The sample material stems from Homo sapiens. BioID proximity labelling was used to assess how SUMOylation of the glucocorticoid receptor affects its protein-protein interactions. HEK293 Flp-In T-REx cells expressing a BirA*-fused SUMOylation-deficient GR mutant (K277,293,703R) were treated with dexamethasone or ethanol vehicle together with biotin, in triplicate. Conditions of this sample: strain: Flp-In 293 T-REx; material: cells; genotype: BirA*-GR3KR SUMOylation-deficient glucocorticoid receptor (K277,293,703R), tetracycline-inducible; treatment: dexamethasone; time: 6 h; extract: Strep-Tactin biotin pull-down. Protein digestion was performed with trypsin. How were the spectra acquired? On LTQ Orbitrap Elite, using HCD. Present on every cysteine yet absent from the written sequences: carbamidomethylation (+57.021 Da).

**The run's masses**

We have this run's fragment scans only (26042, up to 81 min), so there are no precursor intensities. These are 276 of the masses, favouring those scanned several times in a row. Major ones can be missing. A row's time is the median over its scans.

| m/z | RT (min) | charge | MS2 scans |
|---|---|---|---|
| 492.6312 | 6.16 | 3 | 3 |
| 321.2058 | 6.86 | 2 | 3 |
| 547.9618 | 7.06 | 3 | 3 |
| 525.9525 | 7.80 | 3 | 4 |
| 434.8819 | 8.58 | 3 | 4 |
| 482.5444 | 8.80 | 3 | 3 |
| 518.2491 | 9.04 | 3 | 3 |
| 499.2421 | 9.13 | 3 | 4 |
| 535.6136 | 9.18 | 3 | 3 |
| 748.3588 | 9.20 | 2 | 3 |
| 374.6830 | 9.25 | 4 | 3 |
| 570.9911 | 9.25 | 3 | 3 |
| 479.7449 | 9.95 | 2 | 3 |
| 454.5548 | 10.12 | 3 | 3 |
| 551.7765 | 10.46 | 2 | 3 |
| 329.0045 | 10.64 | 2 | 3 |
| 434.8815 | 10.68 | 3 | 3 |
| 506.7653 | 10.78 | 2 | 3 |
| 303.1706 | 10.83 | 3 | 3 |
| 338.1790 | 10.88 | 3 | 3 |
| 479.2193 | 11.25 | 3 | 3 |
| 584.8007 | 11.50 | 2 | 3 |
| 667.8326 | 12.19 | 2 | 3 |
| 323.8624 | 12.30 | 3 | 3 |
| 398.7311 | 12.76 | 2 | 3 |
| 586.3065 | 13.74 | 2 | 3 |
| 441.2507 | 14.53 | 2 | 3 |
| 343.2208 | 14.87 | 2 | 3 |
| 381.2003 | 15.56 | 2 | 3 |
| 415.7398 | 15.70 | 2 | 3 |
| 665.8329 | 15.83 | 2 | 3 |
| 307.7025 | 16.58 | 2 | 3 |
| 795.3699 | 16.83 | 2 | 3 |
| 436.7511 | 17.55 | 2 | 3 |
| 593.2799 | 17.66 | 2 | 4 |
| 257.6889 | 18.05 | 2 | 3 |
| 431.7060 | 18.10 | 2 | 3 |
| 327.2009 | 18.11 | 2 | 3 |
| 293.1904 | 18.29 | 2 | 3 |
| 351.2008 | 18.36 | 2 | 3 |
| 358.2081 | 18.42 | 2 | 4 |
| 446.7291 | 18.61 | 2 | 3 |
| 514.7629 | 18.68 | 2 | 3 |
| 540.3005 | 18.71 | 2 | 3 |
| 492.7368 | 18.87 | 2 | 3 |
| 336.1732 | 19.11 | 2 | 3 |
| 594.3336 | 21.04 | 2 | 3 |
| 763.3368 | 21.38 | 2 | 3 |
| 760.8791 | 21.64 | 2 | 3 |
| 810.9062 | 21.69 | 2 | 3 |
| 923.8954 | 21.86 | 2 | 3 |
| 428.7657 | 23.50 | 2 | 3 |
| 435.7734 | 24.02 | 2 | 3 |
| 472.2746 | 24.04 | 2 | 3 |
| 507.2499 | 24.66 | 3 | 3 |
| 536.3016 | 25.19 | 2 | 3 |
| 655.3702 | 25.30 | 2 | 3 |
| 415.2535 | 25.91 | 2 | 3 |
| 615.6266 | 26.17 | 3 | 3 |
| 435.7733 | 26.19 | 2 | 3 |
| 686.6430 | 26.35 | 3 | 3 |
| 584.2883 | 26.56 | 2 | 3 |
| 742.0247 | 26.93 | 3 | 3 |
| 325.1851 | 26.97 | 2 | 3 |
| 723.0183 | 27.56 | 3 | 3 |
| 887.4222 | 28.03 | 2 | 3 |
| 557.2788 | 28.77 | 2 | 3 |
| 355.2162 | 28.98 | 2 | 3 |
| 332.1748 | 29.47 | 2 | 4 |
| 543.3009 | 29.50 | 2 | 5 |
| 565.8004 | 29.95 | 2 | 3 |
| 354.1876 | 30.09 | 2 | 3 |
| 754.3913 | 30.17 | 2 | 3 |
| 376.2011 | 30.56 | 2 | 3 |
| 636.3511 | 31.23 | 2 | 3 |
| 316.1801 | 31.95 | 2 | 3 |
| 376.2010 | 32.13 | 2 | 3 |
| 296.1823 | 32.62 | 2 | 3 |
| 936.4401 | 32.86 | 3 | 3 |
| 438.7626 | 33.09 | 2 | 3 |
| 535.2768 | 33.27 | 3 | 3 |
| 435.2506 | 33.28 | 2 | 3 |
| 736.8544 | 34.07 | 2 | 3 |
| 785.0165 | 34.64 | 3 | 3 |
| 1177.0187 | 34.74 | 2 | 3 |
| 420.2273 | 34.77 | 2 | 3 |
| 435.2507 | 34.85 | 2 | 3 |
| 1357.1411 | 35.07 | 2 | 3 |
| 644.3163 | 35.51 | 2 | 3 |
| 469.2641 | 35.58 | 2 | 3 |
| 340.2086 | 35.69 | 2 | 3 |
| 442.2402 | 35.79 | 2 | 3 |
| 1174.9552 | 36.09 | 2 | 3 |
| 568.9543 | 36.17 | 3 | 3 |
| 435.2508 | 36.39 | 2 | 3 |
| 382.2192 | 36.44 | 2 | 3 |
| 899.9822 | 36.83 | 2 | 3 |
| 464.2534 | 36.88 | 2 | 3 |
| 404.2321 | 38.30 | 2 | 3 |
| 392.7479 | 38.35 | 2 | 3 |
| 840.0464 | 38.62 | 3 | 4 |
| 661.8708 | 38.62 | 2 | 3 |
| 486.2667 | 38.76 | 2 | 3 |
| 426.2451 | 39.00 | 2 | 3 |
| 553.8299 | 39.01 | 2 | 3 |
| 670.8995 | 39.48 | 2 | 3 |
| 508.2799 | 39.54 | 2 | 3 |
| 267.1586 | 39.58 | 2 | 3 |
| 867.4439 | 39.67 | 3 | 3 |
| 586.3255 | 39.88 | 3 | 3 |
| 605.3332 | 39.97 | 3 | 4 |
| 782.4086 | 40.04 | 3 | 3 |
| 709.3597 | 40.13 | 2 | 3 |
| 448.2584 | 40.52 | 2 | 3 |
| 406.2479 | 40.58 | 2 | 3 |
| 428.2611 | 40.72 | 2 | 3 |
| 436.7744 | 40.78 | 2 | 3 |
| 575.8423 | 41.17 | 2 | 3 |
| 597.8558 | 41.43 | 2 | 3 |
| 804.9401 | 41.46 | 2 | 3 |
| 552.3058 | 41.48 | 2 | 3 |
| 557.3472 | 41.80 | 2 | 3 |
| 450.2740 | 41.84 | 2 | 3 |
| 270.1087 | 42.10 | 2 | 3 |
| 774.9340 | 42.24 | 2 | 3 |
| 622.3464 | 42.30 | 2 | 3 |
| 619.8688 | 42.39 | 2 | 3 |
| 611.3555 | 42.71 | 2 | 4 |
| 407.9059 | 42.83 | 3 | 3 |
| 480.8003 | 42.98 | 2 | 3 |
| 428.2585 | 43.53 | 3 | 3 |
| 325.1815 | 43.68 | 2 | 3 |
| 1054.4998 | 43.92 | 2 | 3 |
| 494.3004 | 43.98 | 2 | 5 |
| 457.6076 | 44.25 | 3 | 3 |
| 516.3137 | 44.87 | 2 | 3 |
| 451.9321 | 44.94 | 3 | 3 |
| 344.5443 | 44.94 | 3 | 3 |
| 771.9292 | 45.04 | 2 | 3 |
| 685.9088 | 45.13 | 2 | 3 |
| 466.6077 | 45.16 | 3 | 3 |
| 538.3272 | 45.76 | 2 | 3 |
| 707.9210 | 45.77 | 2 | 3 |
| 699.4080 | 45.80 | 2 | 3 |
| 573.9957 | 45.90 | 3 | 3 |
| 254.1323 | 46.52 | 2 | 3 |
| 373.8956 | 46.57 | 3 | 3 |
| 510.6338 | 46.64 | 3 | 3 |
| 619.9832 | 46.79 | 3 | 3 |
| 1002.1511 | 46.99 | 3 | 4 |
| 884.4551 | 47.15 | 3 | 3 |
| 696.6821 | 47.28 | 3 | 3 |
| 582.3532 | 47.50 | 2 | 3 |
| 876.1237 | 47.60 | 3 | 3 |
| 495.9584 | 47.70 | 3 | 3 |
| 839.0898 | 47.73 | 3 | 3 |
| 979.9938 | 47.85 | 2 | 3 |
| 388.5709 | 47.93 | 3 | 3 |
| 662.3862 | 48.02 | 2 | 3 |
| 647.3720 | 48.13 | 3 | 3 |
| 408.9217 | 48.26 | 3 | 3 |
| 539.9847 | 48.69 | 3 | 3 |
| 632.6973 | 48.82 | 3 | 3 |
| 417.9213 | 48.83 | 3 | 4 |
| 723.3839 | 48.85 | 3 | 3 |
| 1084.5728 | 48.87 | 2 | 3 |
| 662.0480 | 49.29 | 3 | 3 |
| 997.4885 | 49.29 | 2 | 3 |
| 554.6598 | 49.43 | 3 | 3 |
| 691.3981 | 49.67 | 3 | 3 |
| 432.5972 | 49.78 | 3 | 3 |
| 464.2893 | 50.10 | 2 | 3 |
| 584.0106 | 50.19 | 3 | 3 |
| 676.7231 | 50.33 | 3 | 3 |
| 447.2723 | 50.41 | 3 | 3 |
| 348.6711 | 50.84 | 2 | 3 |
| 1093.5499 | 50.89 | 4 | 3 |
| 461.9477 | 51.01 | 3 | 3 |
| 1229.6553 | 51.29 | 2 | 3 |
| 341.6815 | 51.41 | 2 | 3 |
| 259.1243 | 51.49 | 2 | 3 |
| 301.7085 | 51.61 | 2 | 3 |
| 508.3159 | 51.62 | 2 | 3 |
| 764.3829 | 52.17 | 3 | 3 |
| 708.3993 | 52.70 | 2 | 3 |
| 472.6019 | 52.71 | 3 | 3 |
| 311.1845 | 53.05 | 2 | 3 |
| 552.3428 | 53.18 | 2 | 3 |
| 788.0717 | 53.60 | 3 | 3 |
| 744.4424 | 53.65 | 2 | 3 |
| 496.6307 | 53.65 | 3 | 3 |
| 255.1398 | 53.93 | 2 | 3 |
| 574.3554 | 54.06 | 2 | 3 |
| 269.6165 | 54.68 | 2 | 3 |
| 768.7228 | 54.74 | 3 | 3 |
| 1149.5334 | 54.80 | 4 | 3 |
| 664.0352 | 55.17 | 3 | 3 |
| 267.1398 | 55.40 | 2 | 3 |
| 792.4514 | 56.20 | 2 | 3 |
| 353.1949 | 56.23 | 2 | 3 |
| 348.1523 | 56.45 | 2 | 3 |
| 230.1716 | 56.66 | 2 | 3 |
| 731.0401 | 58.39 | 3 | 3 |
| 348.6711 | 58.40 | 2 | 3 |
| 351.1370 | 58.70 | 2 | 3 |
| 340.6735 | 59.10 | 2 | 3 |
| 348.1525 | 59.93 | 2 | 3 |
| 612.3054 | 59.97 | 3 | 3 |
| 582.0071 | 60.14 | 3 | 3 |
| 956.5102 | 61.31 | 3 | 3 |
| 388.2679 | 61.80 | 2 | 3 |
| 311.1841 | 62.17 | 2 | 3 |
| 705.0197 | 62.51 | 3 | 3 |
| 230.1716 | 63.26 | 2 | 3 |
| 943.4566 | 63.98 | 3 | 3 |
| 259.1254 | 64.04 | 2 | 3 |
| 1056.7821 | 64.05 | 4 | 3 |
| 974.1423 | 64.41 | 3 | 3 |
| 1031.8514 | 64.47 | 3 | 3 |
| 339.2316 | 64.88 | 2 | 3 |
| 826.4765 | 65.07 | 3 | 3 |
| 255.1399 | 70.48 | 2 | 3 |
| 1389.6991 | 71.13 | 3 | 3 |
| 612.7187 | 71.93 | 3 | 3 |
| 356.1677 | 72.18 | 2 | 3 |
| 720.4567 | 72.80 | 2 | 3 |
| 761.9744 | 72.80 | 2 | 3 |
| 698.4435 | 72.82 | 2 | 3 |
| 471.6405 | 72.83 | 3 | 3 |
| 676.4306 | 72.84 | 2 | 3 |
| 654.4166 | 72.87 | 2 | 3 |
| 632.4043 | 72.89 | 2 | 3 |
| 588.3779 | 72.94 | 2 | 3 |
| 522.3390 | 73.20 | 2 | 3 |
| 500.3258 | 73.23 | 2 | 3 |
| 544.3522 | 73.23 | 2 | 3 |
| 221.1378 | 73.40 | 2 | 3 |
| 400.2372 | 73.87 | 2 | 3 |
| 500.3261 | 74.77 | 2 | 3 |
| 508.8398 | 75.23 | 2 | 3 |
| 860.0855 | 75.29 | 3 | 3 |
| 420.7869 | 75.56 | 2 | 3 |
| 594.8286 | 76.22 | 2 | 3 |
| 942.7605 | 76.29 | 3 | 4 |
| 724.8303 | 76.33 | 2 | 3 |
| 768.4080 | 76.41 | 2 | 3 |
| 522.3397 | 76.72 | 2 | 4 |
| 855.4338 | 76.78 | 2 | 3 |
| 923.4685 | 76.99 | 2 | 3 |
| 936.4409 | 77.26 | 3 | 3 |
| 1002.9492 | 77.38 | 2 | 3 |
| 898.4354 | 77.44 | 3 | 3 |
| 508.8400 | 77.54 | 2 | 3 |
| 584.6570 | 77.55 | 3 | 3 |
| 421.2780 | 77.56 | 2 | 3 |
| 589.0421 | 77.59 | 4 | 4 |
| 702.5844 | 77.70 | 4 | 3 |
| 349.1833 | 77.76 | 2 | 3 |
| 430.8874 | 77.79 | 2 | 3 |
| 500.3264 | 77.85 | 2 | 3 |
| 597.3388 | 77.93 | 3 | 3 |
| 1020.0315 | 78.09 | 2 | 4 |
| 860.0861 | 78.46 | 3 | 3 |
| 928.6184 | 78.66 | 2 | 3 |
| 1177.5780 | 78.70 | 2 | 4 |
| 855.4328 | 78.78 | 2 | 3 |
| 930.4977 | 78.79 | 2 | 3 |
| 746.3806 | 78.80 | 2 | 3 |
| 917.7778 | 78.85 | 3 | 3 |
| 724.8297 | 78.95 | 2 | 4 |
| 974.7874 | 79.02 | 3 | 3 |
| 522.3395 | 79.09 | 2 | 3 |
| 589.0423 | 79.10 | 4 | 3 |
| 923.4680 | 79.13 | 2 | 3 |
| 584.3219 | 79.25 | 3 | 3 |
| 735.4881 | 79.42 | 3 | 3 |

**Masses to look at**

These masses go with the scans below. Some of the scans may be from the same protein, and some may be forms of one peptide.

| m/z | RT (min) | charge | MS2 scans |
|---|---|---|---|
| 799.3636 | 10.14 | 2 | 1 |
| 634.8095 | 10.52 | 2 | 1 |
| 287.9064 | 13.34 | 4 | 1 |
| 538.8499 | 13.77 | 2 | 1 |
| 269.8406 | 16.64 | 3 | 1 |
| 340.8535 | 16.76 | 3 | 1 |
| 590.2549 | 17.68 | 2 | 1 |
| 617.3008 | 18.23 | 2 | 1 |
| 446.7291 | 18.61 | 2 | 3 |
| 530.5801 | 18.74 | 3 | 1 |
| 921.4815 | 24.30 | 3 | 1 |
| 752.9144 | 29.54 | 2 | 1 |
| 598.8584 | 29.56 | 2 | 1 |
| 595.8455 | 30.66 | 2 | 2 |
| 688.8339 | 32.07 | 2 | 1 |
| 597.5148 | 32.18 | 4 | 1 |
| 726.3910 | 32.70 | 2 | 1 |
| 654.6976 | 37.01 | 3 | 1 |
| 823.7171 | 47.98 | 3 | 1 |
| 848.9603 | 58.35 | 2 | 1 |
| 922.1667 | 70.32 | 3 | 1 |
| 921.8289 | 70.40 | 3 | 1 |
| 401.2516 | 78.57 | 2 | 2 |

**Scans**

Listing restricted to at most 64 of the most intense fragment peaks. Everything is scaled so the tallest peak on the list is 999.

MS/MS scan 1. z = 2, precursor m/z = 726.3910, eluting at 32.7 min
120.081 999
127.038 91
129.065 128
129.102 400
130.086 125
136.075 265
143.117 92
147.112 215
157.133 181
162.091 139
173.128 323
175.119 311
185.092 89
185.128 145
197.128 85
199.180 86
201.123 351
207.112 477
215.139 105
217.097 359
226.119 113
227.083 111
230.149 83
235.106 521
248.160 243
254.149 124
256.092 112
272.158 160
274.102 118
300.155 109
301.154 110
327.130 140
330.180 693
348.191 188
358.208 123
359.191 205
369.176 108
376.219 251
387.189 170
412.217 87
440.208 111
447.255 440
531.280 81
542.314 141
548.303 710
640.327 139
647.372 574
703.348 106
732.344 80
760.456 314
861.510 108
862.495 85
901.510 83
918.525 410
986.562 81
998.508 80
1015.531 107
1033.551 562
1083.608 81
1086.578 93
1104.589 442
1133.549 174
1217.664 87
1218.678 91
Possible sequences:
1. FSLADGTIVTAQTK, probability 0.99
From: Nuclear receptor coactivator 3 (NCOA3, Q9Y6Q9)
Fragment matches: y1 (147.11); y2 (248.16); y3 (376.22); y4 (447.26); y5 (548.30); y6 (647.37); y7 (760.46); y8 (861.51); y9 (918.53); y10 (1033.55); y11 (1104.59); y12 (1217.66); b2 (235.11); b3 (348.19); y1-H2O (129.10); y1-NH3 (130.09); y2-H2O (230.15); y3-H2O (358.21); y3-NH3 (359.19); y5-NH3 (531.28); y10-H2O (1015.53); y11-H2O (1086.58); b2-H2O (217.10); b3-H2O (330.18); a2 (207.11); LA-CO internal (157.13); SL-CO internal (173.13); LA internal (185.13); TI-H2O internal (197.13); SL internal (201.12); TI internal (215.14); SLA-H2O internal (254.15); DGT-H2O internal (256.09); SLA internal (272.16); DGT internal (274.10); LAD internal (300.16); SLAD internal (387.19); immonium F (120.08); y12 M+1 (1218.68)

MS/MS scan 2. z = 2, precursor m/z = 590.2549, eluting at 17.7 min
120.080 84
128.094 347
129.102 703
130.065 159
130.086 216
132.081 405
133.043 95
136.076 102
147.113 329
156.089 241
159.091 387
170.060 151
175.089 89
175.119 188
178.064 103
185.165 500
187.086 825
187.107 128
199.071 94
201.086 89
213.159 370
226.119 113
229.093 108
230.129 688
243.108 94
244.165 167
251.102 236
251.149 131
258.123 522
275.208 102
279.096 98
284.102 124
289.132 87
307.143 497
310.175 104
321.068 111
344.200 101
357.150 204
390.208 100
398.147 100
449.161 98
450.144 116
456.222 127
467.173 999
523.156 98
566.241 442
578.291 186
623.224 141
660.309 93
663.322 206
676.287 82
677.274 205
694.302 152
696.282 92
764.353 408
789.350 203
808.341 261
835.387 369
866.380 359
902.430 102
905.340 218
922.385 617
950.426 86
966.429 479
Possible sequences:
1. AWNNQVCCK, probability 0.99
From: Host cell factor 1 (HCFC1, P51610)
Fragment matches: y1 (147.11); y2 (307.14); y3 (467.17); y4 (566.24); y5 (694.30); y6 (808.34); y7 (922.39); b2 (258.12); y1-H2O (129.10); y1-NH3 (130.09); y2-H2O (289.13); y3-H2O (449.16); y3-NH3 (450.14); y5-NH3 (677.27); a2 (230.13); NNQ internal (357.15); NNQV internal (456.22); immonium C(cam) (133.04); immonium W (159.09)

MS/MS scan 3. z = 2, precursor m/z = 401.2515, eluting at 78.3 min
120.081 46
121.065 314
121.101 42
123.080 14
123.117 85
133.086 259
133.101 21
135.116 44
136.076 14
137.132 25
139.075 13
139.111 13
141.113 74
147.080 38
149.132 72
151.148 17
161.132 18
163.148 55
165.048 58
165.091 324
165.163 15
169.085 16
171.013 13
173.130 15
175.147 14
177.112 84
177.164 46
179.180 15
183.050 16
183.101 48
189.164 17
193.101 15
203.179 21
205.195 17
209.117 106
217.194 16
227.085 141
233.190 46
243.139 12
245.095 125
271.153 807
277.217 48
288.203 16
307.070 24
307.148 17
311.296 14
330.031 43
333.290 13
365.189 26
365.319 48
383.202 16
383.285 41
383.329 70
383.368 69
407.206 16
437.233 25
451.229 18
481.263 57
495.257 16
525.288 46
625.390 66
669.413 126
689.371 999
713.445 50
Possible sequences: none found

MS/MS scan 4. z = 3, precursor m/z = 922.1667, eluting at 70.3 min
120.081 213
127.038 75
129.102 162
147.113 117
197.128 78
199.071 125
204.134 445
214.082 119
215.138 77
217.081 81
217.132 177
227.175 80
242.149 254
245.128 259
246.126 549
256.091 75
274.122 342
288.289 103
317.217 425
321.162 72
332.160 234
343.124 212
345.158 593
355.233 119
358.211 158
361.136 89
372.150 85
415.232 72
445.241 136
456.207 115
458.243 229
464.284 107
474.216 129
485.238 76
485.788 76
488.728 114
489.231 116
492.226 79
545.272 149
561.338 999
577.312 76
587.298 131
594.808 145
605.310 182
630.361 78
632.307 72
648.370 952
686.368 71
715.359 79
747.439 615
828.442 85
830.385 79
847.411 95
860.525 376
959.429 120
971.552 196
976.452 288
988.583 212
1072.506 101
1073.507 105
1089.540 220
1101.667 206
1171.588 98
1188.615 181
Possible sequences:
1. CIALFNQELVSGSELLQLVSPFLGK isolated at M+2, probability 0.99
From: Paired amphipathic helix protein Sin3b (SIN3B, O75182)
Fragment matches: y1 (147.11); y2 (204.13); y3 (317.22); y4 (464.28); y5 (561.34); y6 (648.37); y7 (747.44); y8 (860.53); y9 (988.58); y10 (1101.67); b2 (274.12); b3 (345.16); b4 (458.24); b5 (605.31); b7 (847.41); b8 (976.45); b9 (1089.54); b10 (1188.62); y1-H2O (129.10); y6-H2O (630.36); y9-NH3 (971.55); y9-H2O 2+ (485.79); b5-H2O (587.30); b7-NH3 (830.39); b8-NH3 (959.43); b9-NH3 (1072.51); b10-NH3 (1171.59); a2 (246.13); a5 (577.31); SE-H2O internal (199.07); SE internal (217.08); PF-CO internal (217.13); LL internal (227.18); LQ internal (242.15); PF internal (245.13); SPF internal (332.16); LLQ internal (355.23); PFL internal (358.21); SGSE internal (361.14); NQE internal (372.15); PFLG internal (415.23); SPFL internal (445.24); NQEL internal (485.24); immonium F (120.08); b9-NH3 M+1 (1073.51)

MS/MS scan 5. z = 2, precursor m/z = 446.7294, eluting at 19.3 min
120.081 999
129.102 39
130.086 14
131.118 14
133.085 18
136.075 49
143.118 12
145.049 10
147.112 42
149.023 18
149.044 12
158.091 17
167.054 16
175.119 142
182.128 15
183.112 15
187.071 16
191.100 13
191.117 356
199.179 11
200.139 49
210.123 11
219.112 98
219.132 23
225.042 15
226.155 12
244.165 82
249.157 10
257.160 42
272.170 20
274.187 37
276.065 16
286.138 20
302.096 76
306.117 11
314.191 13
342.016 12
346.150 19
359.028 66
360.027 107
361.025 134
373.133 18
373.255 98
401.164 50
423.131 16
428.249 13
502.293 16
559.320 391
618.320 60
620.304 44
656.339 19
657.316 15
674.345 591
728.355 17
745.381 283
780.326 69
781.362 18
Possible sequences:
1. FADGEVVR, probability 0.99
From: Delta(14)-sterol reductase LBR (LBR, Q14739)
Fragment matches: y1 (175.12); y2 (274.19); y3 (373.26); y4 (502.29); y5 (559.32); y6 (674.35); y7 (745.38); b2 (219.11); y1-NH3 (158.09); y2-NH3 (257.16); y6-H2O (656.34); y6-NH3 (657.32); y7-NH3 (728.36); a2 (191.12); AD internal (187.07); GEV internal (286.14); DGE internal (302.10); ADGE internal (373.13); DGEV internal (401.16); immonium F (120.08)

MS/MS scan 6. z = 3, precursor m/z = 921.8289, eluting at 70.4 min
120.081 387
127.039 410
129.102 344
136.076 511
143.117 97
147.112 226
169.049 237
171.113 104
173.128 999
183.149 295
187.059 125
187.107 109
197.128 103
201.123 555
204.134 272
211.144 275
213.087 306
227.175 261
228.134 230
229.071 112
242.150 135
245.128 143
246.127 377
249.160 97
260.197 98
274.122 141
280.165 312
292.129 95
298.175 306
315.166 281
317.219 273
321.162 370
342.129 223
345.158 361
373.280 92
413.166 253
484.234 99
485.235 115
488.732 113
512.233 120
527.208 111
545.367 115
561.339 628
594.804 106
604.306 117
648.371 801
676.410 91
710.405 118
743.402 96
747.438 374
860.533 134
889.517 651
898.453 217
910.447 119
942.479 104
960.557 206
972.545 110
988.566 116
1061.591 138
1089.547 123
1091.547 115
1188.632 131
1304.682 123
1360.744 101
Possible sequences:
1. CIALFNQELVSGSELLQLVSPFLGK isolated at M+1, probability 0.95
From: Paired amphipathic helix protein Sin3b (SIN3B, O75182)
Fragment matches: y1 (147.11); y2 (204.13); y3 (317.22); y5 (561.34); y6 (648.37); y7 (747.44); y8 (860.53); y9 (988.57); b2 (274.12); b3 (345.16); b9 (1089.55); y1-H2O (129.10); y2-NH3 (187.11); a2 (246.13); NQEL internal (485.24); immonium F (120.08)

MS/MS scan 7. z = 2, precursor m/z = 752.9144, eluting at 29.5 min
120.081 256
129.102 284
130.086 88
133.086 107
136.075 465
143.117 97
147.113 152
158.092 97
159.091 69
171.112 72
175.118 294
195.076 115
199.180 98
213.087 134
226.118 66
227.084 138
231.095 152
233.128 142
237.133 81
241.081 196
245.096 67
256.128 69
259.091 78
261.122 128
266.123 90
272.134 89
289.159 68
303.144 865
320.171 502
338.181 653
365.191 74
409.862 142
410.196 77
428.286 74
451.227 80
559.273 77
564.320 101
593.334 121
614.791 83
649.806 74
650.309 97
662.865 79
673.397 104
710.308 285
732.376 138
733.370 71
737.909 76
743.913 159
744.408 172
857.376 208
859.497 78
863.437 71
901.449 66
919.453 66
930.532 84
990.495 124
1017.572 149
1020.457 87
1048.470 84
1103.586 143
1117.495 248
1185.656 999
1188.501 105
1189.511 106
Possible sequences:
1. YRPASASVSALIGGR, probability 0.99
From: a variant or close relative of Adapter molecule crk (CRK, P46108)
Fragment matches: y1 (175.12); y3 (289.16); y7 (673.40); y9 (859.50); y10 (930.53); y11 (1017.57); y13 (1185.66); y13 2+ (593.33); b2 (320.17); b7 (733.37); b9 (919.45); b10 (990.50); b11 (1103.59); y1-NH3 (158.09); y3-NH3 (272.13); y14-NH3 2+ (662.87); b2-NH3 (303.14); b9-H2O (901.45); b9-H2O 2+ (451.23); parent-H2O 2+ (743.91); parent-NH3 2+ (744.41); IG-CO internal (143.12); IG internal (171.11); PAS internal (256.13); immonium Y (136.08)

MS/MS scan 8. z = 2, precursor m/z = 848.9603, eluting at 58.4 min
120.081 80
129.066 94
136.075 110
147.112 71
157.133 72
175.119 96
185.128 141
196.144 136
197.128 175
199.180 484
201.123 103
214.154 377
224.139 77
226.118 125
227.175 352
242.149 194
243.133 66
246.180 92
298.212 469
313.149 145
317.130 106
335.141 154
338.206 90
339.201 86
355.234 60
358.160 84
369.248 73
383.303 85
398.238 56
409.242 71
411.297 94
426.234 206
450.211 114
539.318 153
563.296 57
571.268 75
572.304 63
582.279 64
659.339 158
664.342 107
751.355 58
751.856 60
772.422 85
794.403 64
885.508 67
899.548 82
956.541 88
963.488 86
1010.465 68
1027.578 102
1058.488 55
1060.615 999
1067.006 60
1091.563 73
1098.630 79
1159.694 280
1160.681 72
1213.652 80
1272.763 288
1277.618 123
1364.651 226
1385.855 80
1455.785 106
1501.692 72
Possible sequences:
1. QILEDAAALISYYVK, probability 0.99
From: Paired amphipathic helix protein Sin3b (SIN3B, O75182)
Fragment matches: y1 (147.11); y2 (246.18); y3 (409.24); y4 (572.30); y5 (659.34); y6 (772.42); y7 (885.51); y8 (956.54); y9 (1027.58); y10 (1098.63); y11 (1213.65); y13 (1455.79); b2 (242.15); b3 (355.23); b2-H2O (224.14); b3-NH3 (338.21); b5-NH3 (582.28); b8-H2O (794.40); a2 (214.15); LED internal (358.16); AALI internal (369.25); immonium Y (136.08)
Probably co-isolated: LIALLANGEFHSGEQLGETLGMSR (3+), giving y1 (175.12); b2 (227.18); b3 (298.21); b4 (411.30); y4 (450.21); y5 (563.30); y6 (664.34); y9 (963.49); y12 (1277.62); y13 (1364.65)

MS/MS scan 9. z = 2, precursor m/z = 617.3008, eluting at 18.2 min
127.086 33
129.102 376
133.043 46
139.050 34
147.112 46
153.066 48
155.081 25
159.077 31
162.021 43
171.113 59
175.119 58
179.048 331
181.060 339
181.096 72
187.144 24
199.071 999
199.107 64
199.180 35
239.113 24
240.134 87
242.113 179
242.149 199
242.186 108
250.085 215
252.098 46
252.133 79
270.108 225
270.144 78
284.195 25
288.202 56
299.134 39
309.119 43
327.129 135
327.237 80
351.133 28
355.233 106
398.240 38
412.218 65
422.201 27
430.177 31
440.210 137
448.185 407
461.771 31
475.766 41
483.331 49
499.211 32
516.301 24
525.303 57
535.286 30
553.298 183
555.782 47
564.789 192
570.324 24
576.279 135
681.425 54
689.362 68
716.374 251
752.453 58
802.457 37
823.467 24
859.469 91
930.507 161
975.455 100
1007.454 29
Possible sequences:
1. EKGSDPAMELR isolated at M+1, probability 0.65
From: Paired amphipathic helix protein Sin3b (SIN3B, O75182), if the peptide is right
Fragment matches: y1 (175.12); y2 (288.20); y6 (716.37); y9 (975.46); b2-H2O (240.13); b5-H2O (499.21); b6-NH3 2+ (299.13)

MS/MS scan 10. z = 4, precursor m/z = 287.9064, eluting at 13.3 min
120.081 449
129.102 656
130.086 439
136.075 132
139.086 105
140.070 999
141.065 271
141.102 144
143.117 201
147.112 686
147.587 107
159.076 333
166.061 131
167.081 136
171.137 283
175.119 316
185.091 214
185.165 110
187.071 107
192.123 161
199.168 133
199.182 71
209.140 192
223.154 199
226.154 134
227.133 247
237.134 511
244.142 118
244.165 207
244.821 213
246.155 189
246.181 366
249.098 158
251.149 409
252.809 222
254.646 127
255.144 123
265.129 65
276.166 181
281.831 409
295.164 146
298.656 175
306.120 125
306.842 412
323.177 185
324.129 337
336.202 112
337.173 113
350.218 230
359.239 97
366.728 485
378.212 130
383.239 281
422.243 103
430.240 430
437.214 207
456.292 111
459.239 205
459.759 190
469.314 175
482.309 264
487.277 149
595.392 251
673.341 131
Possible sequences:
1. ETGEHLVHVK, probability 0.99
From: Filamin-A (FLNA, P21333)
Fragment matches: y1 (147.11); y2 (246.18); y3 (383.24); y3 2+ (192.12); y4 (482.31); y5 (595.39); y6 2+ (366.73); y6 3+ (244.82); y8 2+ (459.76); y8 3+ (306.84); y1-H2O (129.10); y1-NH3 (130.09); y7-H2O 2+ (422.24); GEH-H2O internal (306.12); GEH internal (324.13); VHV internal (336.20); HLV internal (350.22); GEHL internal (437.21); HLVH internal (487.28)

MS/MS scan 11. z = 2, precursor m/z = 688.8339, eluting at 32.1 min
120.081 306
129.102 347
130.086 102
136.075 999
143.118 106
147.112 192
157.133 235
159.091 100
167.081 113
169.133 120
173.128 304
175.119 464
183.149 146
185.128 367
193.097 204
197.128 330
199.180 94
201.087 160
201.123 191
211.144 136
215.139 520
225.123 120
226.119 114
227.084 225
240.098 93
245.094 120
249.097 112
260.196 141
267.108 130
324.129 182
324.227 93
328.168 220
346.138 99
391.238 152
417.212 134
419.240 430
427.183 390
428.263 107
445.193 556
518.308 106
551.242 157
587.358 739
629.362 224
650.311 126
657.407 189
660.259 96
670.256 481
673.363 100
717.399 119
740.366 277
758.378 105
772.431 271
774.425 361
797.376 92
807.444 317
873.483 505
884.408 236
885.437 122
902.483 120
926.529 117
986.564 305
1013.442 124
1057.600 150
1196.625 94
Possible sequences:
1. [-17.0265]-QYAEQGAQVPFR, probability 0.99
From: Retinoic acid-induced protein 1 (RAI1, Q7Z5J4)
Fragment matches: y1 (175.12); y3 (419.24); y4 (518.31); y6 (717.40); y7 (774.43); y8 (902.48); b3 (346.14); b6 (660.26); immonium F (120.08); immonium Y (136.08)

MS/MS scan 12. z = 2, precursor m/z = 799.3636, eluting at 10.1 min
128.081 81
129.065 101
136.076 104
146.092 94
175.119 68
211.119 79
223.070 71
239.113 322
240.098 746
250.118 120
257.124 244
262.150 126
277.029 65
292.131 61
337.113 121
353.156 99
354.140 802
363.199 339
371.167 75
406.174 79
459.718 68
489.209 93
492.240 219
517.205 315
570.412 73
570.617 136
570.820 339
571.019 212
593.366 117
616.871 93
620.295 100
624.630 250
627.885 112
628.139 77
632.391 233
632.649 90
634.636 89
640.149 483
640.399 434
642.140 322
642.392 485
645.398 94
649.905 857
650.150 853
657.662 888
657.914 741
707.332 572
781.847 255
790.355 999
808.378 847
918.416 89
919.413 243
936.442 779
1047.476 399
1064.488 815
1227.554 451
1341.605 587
Possible sequences:
1. QQNYQQTSQETSR, probability 0.99
From: Retinoic acid-induced protein 1 (RAI1, Q7Z5J4)
Fragment matches: y1 (175.12); y2 (262.15); y3 (363.20); y4 (492.24); y5 (620.30); y6 (707.33); y7 (808.38); y8 (936.44); y9 (1064.49); y10 (1227.55); y11 (1341.61); b2 (257.12); b3 (371.17); b6 (790.36); y8-H2O (918.42); y8-NH3 (919.41); y8-H2O 2+ (459.72); y9-NH3 (1047.48); b2-H2O (239.11); b2-NH3 (240.10); b3-H2O (353.16); b3-NH3 (354.14); b4-NH3 (517.21); YQ internal (292.13); QNY internal (406.17); immonium Y (136.08)

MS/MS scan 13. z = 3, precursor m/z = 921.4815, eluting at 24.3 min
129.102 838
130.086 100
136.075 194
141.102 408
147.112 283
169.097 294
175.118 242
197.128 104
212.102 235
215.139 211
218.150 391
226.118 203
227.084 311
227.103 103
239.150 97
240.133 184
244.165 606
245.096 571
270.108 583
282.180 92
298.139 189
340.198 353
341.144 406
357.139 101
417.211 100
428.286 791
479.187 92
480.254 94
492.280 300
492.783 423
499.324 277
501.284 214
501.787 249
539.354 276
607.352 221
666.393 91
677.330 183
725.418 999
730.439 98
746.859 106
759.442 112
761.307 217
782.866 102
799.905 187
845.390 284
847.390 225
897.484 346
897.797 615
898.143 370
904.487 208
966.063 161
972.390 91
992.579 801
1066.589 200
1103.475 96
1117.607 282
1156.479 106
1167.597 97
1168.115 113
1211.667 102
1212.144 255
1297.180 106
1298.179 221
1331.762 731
Possible sequences:
1. APGDSTTSDASLAQKPNKPAVPEAPIAK isolated at M+1, probability 0.85
From: Retinoic acid-induced protein 1 (RAI1, Q7Z5J4)
Fragment matches: y1 (147.11); y2 (218.15); y4 (428.29); y5 (499.32); y7 (725.42); y10 (992.58); y13 (1331.76); y13 2+ (666.39); y14 2+ (730.44); y21 2+ (1066.59); y26 2+ (1297.18); b2 (169.10); b3 (226.12); b4 (341.14); b12 (1103.48); b24 2+ (1167.60); y1-H2O (129.10); y1-NH3 (130.09); b11-H2O (972.39); a2 (141.10); PGD internal (270.11); API internal (282.18); PEA internal (298.14); KPN internal (340.20); PGDS internal (357.14); PNKPAV internal (607.35)

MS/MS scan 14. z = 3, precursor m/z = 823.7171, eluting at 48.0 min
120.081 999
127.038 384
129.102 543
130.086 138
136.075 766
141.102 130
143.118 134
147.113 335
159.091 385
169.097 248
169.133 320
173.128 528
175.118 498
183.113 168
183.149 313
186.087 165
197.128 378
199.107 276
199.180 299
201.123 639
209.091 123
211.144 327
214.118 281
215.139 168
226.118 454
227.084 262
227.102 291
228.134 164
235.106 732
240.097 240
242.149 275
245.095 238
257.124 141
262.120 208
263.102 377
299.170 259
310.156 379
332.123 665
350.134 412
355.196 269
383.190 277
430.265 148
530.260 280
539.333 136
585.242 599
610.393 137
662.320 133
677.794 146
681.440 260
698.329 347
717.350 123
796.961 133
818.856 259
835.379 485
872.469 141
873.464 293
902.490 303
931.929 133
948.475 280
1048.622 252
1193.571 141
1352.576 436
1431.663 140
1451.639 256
Possible sequences:
1. DFSLQQINAVCDELHIYCSR isolated at M+1, probability 0.98
From: Ski oncogene (SKI, P12755)
Fragment matches: y1 (175.12); y4 (585.24); y5 (698.33); y6 (835.38); y7 (948.48); y10 (1352.58); y11 (1451.64); y13 2+ (818.86); b2 (263.10); b3 (350.13); y8-H2O 2+ (530.26); b2-H2O (245.10); b3-H2O (332.12); a2 (235.11); INA internal (299.17); immonium F (120.08); immonium Y (136.08)

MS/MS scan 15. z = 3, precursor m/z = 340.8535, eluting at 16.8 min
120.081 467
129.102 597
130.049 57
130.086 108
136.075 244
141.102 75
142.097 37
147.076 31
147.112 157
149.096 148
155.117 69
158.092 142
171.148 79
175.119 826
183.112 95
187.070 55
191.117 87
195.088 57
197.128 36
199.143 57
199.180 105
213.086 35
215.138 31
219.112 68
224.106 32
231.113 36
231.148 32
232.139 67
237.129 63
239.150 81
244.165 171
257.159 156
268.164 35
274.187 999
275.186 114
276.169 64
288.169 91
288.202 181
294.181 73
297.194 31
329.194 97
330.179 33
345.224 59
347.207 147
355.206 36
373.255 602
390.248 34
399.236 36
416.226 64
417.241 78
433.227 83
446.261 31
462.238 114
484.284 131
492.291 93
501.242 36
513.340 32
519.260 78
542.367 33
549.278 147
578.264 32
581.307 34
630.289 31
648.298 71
Compared with scan 5, this peptide measures about 128.09 Da heavier. The peaks in common include scan 5's y1, y2 and y3. Shifted by that mass: that scan's b2 to 347.21 (b3 here).
Possible sequences:
1. KFADGEVVR, probability 0.99
From: Delta(14)-sterol reductase LBR (LBR, Q14739)
Fragment matches: y1 (175.12); y2 (274.19); y3 (373.26); b2 (276.17); b3 (347.21); b4 (462.24); b5 (519.26); b6 (648.30); y1-NH3 (158.09); y2-NH3 (257.16); y4-H2O (484.28); b3-H2O (329.19); b3-NH3 (330.18); b5-H2O (501.24); b6-H2O (630.29); VV-CO internal (171.15); AD internal (187.07); FA-CO internal (191.12); VV internal (199.14); FA internal (219.11); immonium F (120.08)

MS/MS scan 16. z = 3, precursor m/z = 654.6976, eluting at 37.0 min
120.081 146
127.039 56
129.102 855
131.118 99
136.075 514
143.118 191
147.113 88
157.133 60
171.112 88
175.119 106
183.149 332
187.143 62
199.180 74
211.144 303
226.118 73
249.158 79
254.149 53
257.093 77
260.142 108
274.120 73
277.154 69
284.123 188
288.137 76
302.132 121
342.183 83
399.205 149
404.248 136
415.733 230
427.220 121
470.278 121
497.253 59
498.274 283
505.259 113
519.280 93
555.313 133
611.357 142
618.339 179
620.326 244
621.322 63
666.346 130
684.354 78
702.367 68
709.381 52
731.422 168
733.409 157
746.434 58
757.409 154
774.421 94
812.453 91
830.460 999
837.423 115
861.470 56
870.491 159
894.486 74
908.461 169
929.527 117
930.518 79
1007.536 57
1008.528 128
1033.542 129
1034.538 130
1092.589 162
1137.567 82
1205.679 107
Possible sequences:
1. MKPLMGVIYVPLTDKEK, probability 0.99
From: Protein-L-isoaspartate(D-aspartate) O-methyltransferase (PCMT1, P22061)
Fragment matches: y1 (147.11); y3 (404.25); y4 (519.28); y5 (620.33); y6 (733.41); y7 (830.46); y7 2+ (415.73); y8 (929.53); y9 (1092.59); y10 (1205.68); b2 (260.14); b4 (470.28); b7 (757.41); b8 (870.49); b9 (1033.54); y1-H2O (129.10); y7-H2O (812.45); MGV internal (288.14); PLM internal (342.18); PLMG internal (399.21); PLTD internal (427.22); PLMGV internal (498.27); PLTDK internal (555.31); PLMGVI internal (611.36); PLTDKE internal (684.35); immonium Y (136.08); b9 M+1 (1034.54)

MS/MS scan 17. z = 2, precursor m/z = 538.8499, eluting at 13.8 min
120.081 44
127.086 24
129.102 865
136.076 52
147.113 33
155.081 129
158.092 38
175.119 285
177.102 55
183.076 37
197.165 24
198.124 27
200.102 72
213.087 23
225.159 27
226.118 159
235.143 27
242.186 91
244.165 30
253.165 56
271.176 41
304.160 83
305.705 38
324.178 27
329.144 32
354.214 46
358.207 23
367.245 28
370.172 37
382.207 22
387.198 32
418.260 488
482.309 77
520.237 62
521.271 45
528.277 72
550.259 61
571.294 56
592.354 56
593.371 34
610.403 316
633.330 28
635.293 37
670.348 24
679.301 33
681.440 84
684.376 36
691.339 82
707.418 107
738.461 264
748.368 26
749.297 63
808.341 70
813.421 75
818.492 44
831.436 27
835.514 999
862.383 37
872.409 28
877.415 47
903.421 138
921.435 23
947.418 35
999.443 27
Possible sequences:
1. LKPGAPLRPK, probability 0.99
From: Filamin-A (FLNA, P21333)
Fragment matches: y1 (147.11); y2 (244.17); y5 (610.40); y5 2+ (305.71); y6 (681.44); y7 (738.46); y8 (835.51); y8 2+ (418.26); y9 2+ (482.31); b2 (242.19); y1-H2O (129.10); y5-NH3 (593.37); y8-NH3 (818.49); b2-NH3 (225.16); PG-CO internal (127.09); PG internal (155.08); PGA internal (226.12); KPGA internal (354.21); PLR internal (367.25); PGAPLR internal (592.35)

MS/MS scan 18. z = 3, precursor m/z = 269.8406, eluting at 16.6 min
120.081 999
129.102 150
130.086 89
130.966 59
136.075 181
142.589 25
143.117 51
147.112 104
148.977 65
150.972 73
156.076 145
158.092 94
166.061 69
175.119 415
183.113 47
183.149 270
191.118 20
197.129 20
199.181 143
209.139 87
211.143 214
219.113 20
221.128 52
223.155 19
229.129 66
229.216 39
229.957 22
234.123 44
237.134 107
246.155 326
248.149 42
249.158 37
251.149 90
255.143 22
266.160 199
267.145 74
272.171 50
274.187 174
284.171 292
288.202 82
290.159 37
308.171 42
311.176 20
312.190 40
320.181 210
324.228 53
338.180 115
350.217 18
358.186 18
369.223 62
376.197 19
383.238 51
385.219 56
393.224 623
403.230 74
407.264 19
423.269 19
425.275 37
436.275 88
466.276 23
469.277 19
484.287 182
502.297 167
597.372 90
Possible sequences:
1. PIITVHK, probability 0.98
From: Host cell factor 1 (HCFC1, P51610)
Fragment matches: y1 (147.11); y2 (284.17); y2 2+ (142.59); y3 (383.24); y4 (484.29); y5 (597.37); b2 (211.14); b3 (324.23); b4 (425.28); y1-H2O (129.10); y1-NH3 (130.09); y2-H2O (266.16); y2-NH3 (267.15); y4-H2O (466.28); b4-H2O (407.26); a2 (183.15); TVH internal (338.18)

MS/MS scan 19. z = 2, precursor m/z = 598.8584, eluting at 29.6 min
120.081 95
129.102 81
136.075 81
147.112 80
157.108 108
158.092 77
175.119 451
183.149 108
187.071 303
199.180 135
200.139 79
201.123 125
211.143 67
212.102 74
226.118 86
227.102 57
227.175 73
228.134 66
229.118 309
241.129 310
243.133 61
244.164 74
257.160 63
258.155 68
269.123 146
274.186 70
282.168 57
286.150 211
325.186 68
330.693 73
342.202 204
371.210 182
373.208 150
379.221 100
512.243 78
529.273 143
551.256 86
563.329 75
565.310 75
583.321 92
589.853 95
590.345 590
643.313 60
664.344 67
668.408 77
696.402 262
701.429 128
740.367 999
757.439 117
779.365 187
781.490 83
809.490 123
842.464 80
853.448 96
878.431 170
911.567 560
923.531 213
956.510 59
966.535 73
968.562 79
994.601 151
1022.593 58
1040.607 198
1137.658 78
Possible sequences:
1. REPLSLINVR, probability 0.99
From: Serine/threonine-protein phosphatase PGAM5, mitochondrial (PGAM5, Q96HS1)
Fragment matches: y1 (175.12); y2 (274.19); y6 (701.43); y8 (911.57); y9 (1040.61); b2 (286.15); b5 (583.32); b6 (696.40); b7 (809.49); b8 (923.53); b9 (1022.59); y1-H2O (157.11); y1-NH3 (158.09); y2-NH3 (257.16); b2-NH3 (269.12); b5-H2O (565.31); a2 (258.16); a6 (668.41); a7 (781.49); a9 (994.60); parent-H2O 2+ (589.85); parent-NH3 2+ (590.35)

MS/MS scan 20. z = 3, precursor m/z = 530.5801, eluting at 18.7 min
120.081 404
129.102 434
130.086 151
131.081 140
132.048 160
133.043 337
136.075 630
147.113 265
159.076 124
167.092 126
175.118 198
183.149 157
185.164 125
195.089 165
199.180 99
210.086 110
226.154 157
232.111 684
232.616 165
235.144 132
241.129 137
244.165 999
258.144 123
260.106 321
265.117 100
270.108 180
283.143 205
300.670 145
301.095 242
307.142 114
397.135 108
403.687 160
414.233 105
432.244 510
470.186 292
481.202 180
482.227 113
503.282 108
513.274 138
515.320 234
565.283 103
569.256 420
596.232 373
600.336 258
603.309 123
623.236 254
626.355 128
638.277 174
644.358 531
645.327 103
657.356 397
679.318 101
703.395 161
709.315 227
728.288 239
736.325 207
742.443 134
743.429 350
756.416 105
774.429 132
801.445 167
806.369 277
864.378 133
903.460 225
Possible sequences:
1. GHSSLTNSPLDSSCK, probability 0.99
From: Nuclear receptor coactivator 3 (NCOA3, Q9Y6Q9)
Fragment matches: y1 (147.11); y2 (307.14); y4 (481.20); y5 (596.23); y6 (709.32); y7 (806.37); y7 2+ (403.69); b2 (195.09); y1-H2O (129.10); y1-NH3 (130.09); b5-H2O 2+ (232.62); b6-H2O 2+ (283.14); b7-H2O (679.32); b9-NH3 (864.38); a2 (167.09); immonium C(cam) (133.04)

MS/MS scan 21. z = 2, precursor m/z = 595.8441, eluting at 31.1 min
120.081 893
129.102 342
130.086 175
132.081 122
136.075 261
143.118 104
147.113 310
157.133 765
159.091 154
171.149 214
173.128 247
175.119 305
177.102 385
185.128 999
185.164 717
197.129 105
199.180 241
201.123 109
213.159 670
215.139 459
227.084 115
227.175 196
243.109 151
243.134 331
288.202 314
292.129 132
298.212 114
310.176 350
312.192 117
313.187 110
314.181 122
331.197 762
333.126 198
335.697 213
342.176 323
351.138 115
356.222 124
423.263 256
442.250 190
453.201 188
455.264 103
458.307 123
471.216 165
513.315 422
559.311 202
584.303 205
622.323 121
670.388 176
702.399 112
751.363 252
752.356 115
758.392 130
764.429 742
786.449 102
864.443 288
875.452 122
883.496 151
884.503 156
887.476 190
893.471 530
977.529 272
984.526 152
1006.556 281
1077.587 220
Possible sequences:
1. IALEGANVIYK, probability 0.99
From: TATA box-binding protein-like 1 (TBPL1, P62380)
Fragment matches: y1 (147.11); y2 (310.18); y3 (423.26); y7 (764.43); y8 (893.47); y9 (1006.56); y10 (1077.59); b2 (185.13); b3 (298.21); y1-H2O (129.10); y1-NH3 (130.09); a2 (157.13); GAN internal (243.11); GANV internal (342.18); immonium Y (136.08)

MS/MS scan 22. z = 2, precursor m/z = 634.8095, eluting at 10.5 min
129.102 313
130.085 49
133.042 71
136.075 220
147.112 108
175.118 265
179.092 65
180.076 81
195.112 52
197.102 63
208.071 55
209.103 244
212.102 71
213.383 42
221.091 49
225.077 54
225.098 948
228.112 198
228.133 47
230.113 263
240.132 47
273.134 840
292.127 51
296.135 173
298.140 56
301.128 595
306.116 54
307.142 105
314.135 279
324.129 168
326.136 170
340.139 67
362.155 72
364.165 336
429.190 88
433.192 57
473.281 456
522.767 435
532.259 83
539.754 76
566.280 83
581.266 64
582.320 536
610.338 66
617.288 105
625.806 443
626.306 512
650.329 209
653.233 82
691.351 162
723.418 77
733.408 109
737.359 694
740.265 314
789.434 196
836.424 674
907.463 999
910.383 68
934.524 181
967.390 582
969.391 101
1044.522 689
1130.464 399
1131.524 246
Possible sequences:
1. HSHAVSTAAMTR, probability 0.99
From: Host cell factor 1 (HCFC1, P51610)
Fragment matches: y1 (175.12); y6 (650.33); y7 (737.36); y8 (836.42); y9 (907.46); y10 (1044.52); y10 2+ (522.77); y11 2+ (566.28); b2 (225.10); b3 (362.16); b4 (433.19); b5 (532.26); a2 (197.10); parent-H2O 2+ (625.81); HA internal (209.10); SHA internal (296.14); parent-H2O 2+ M+1 (626.31)
Probably co-isolated: HYGAVSCEGCK (2+), giving y1 (147.11); b2 (301.13); y2 (307.14); y3 (364.17); b4 (429.19); y5 (653.23); y6 (740.27); y9 (967.39); y10 (1130.46)

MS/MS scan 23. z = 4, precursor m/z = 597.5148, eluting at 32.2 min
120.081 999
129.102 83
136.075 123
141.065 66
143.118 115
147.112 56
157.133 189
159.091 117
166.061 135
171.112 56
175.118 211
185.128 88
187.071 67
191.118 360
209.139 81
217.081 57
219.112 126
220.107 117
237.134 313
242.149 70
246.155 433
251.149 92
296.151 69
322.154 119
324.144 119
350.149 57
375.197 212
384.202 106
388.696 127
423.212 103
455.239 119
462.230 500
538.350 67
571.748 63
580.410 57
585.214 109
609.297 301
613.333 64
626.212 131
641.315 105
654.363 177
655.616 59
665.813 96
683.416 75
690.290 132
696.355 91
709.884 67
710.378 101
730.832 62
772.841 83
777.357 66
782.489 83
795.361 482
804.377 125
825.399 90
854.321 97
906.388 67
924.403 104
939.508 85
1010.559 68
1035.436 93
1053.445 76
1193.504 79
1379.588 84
Possible sequences: no reliable match

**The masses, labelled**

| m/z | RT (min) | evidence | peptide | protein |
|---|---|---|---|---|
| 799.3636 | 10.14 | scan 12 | QQNYQQTSQETSR | RAI1 |
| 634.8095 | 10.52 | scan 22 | HSHAVSTAAMTR | HCFC1 |
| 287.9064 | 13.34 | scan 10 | ETGEHLVHVK | FLNA |
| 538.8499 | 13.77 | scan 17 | LKPGAPLRPK | FLNA |
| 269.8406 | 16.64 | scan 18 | PIITVHK | HCFC1 |
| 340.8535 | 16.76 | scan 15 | KFADGEVVR | LBR |
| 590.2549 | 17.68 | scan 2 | AWNNQVCCK | HCFC1 |
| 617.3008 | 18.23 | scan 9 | EKGSDPAMELR isolated at M+1 (uncertain) | SIN3B, if the peptide is right |
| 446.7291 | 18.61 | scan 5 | FADGEVVR | LBR |
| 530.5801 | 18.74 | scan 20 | GHSSLTNSPLDSSCK | NCOA3 |
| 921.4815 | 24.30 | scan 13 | APGDSTTSDASLAQKPNKPAVPEAPIAK isolated at M+1 | RAI1 |
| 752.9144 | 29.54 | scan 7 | YRPASASVSALIGGR | a variant or close relative of CRK |
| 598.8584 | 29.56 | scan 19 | REPLSLINVR | PGAM5 |
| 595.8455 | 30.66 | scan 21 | IALEGANVIYK | TBPL1 |
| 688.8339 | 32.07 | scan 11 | [-17.0265]-QYAEQGAQVPFR | RAI1 |
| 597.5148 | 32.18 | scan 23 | unlabelled | - |
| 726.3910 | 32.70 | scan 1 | FSLADGTIVTAQTK | NCOA3 |
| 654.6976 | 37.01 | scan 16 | MKPLMGVIYVPLTDKEK | PCMT1 |
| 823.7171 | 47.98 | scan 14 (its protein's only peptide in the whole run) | DFSLQQINAVCDELHIYCSR isolated at M+1 | SKI (rests on one peptide) |
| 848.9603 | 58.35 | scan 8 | QILEDAAALISYYVK | SIN3B |
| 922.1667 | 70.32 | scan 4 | CIALFNQELVSGSELLQLVSPFLGK isolated at M+2 | SIN3B |
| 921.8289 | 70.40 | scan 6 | CIALFNQELVSGSELLQLVSPFLGK isolated at M+1 | SIN3B |
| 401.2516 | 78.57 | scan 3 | unlabelled | - |

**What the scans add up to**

- Scans 1 and 20: 2 peptides of Nuclear receptor coactivator 3 (NCOA3, Q9Y6Q9). These scans cover residues 335-348 and 633-647 of its 1424 residues.
- Scans 2, 18 and 22: 3 peptides of Host cell factor 1 (HCFC1, P51610). These scans cover residues 346-354, 631-637 and 1233-1244 of its 2035 residues.
- Scans 4, 6 and 8: 2 peptides of Paired amphipathic helix protein Sin3b (SIN3B, O75182). These scans cover residues 330-354 and 660-674 of its 1162 residues. Scan 9 may belong here too.
- Scans 5 and 15: 2 peptides of Delta(14)-sterol reductase LBR (LBR, Q14739). These scans cover residues 5-13 of its 615 residues.
- Scans 10 and 17: 2 peptides of Filamin-A (FLNA, P21333). These scans cover residues 269-278 and 2015-2024 of its 2647 residues.
- Scans 11, 12 and 13: 3 peptides of Retinoic acid-induced protein 1 (RAI1, Q7Z5J4). These scans cover residues 14-26, 156-167 and 961-988 of its 1906 residues.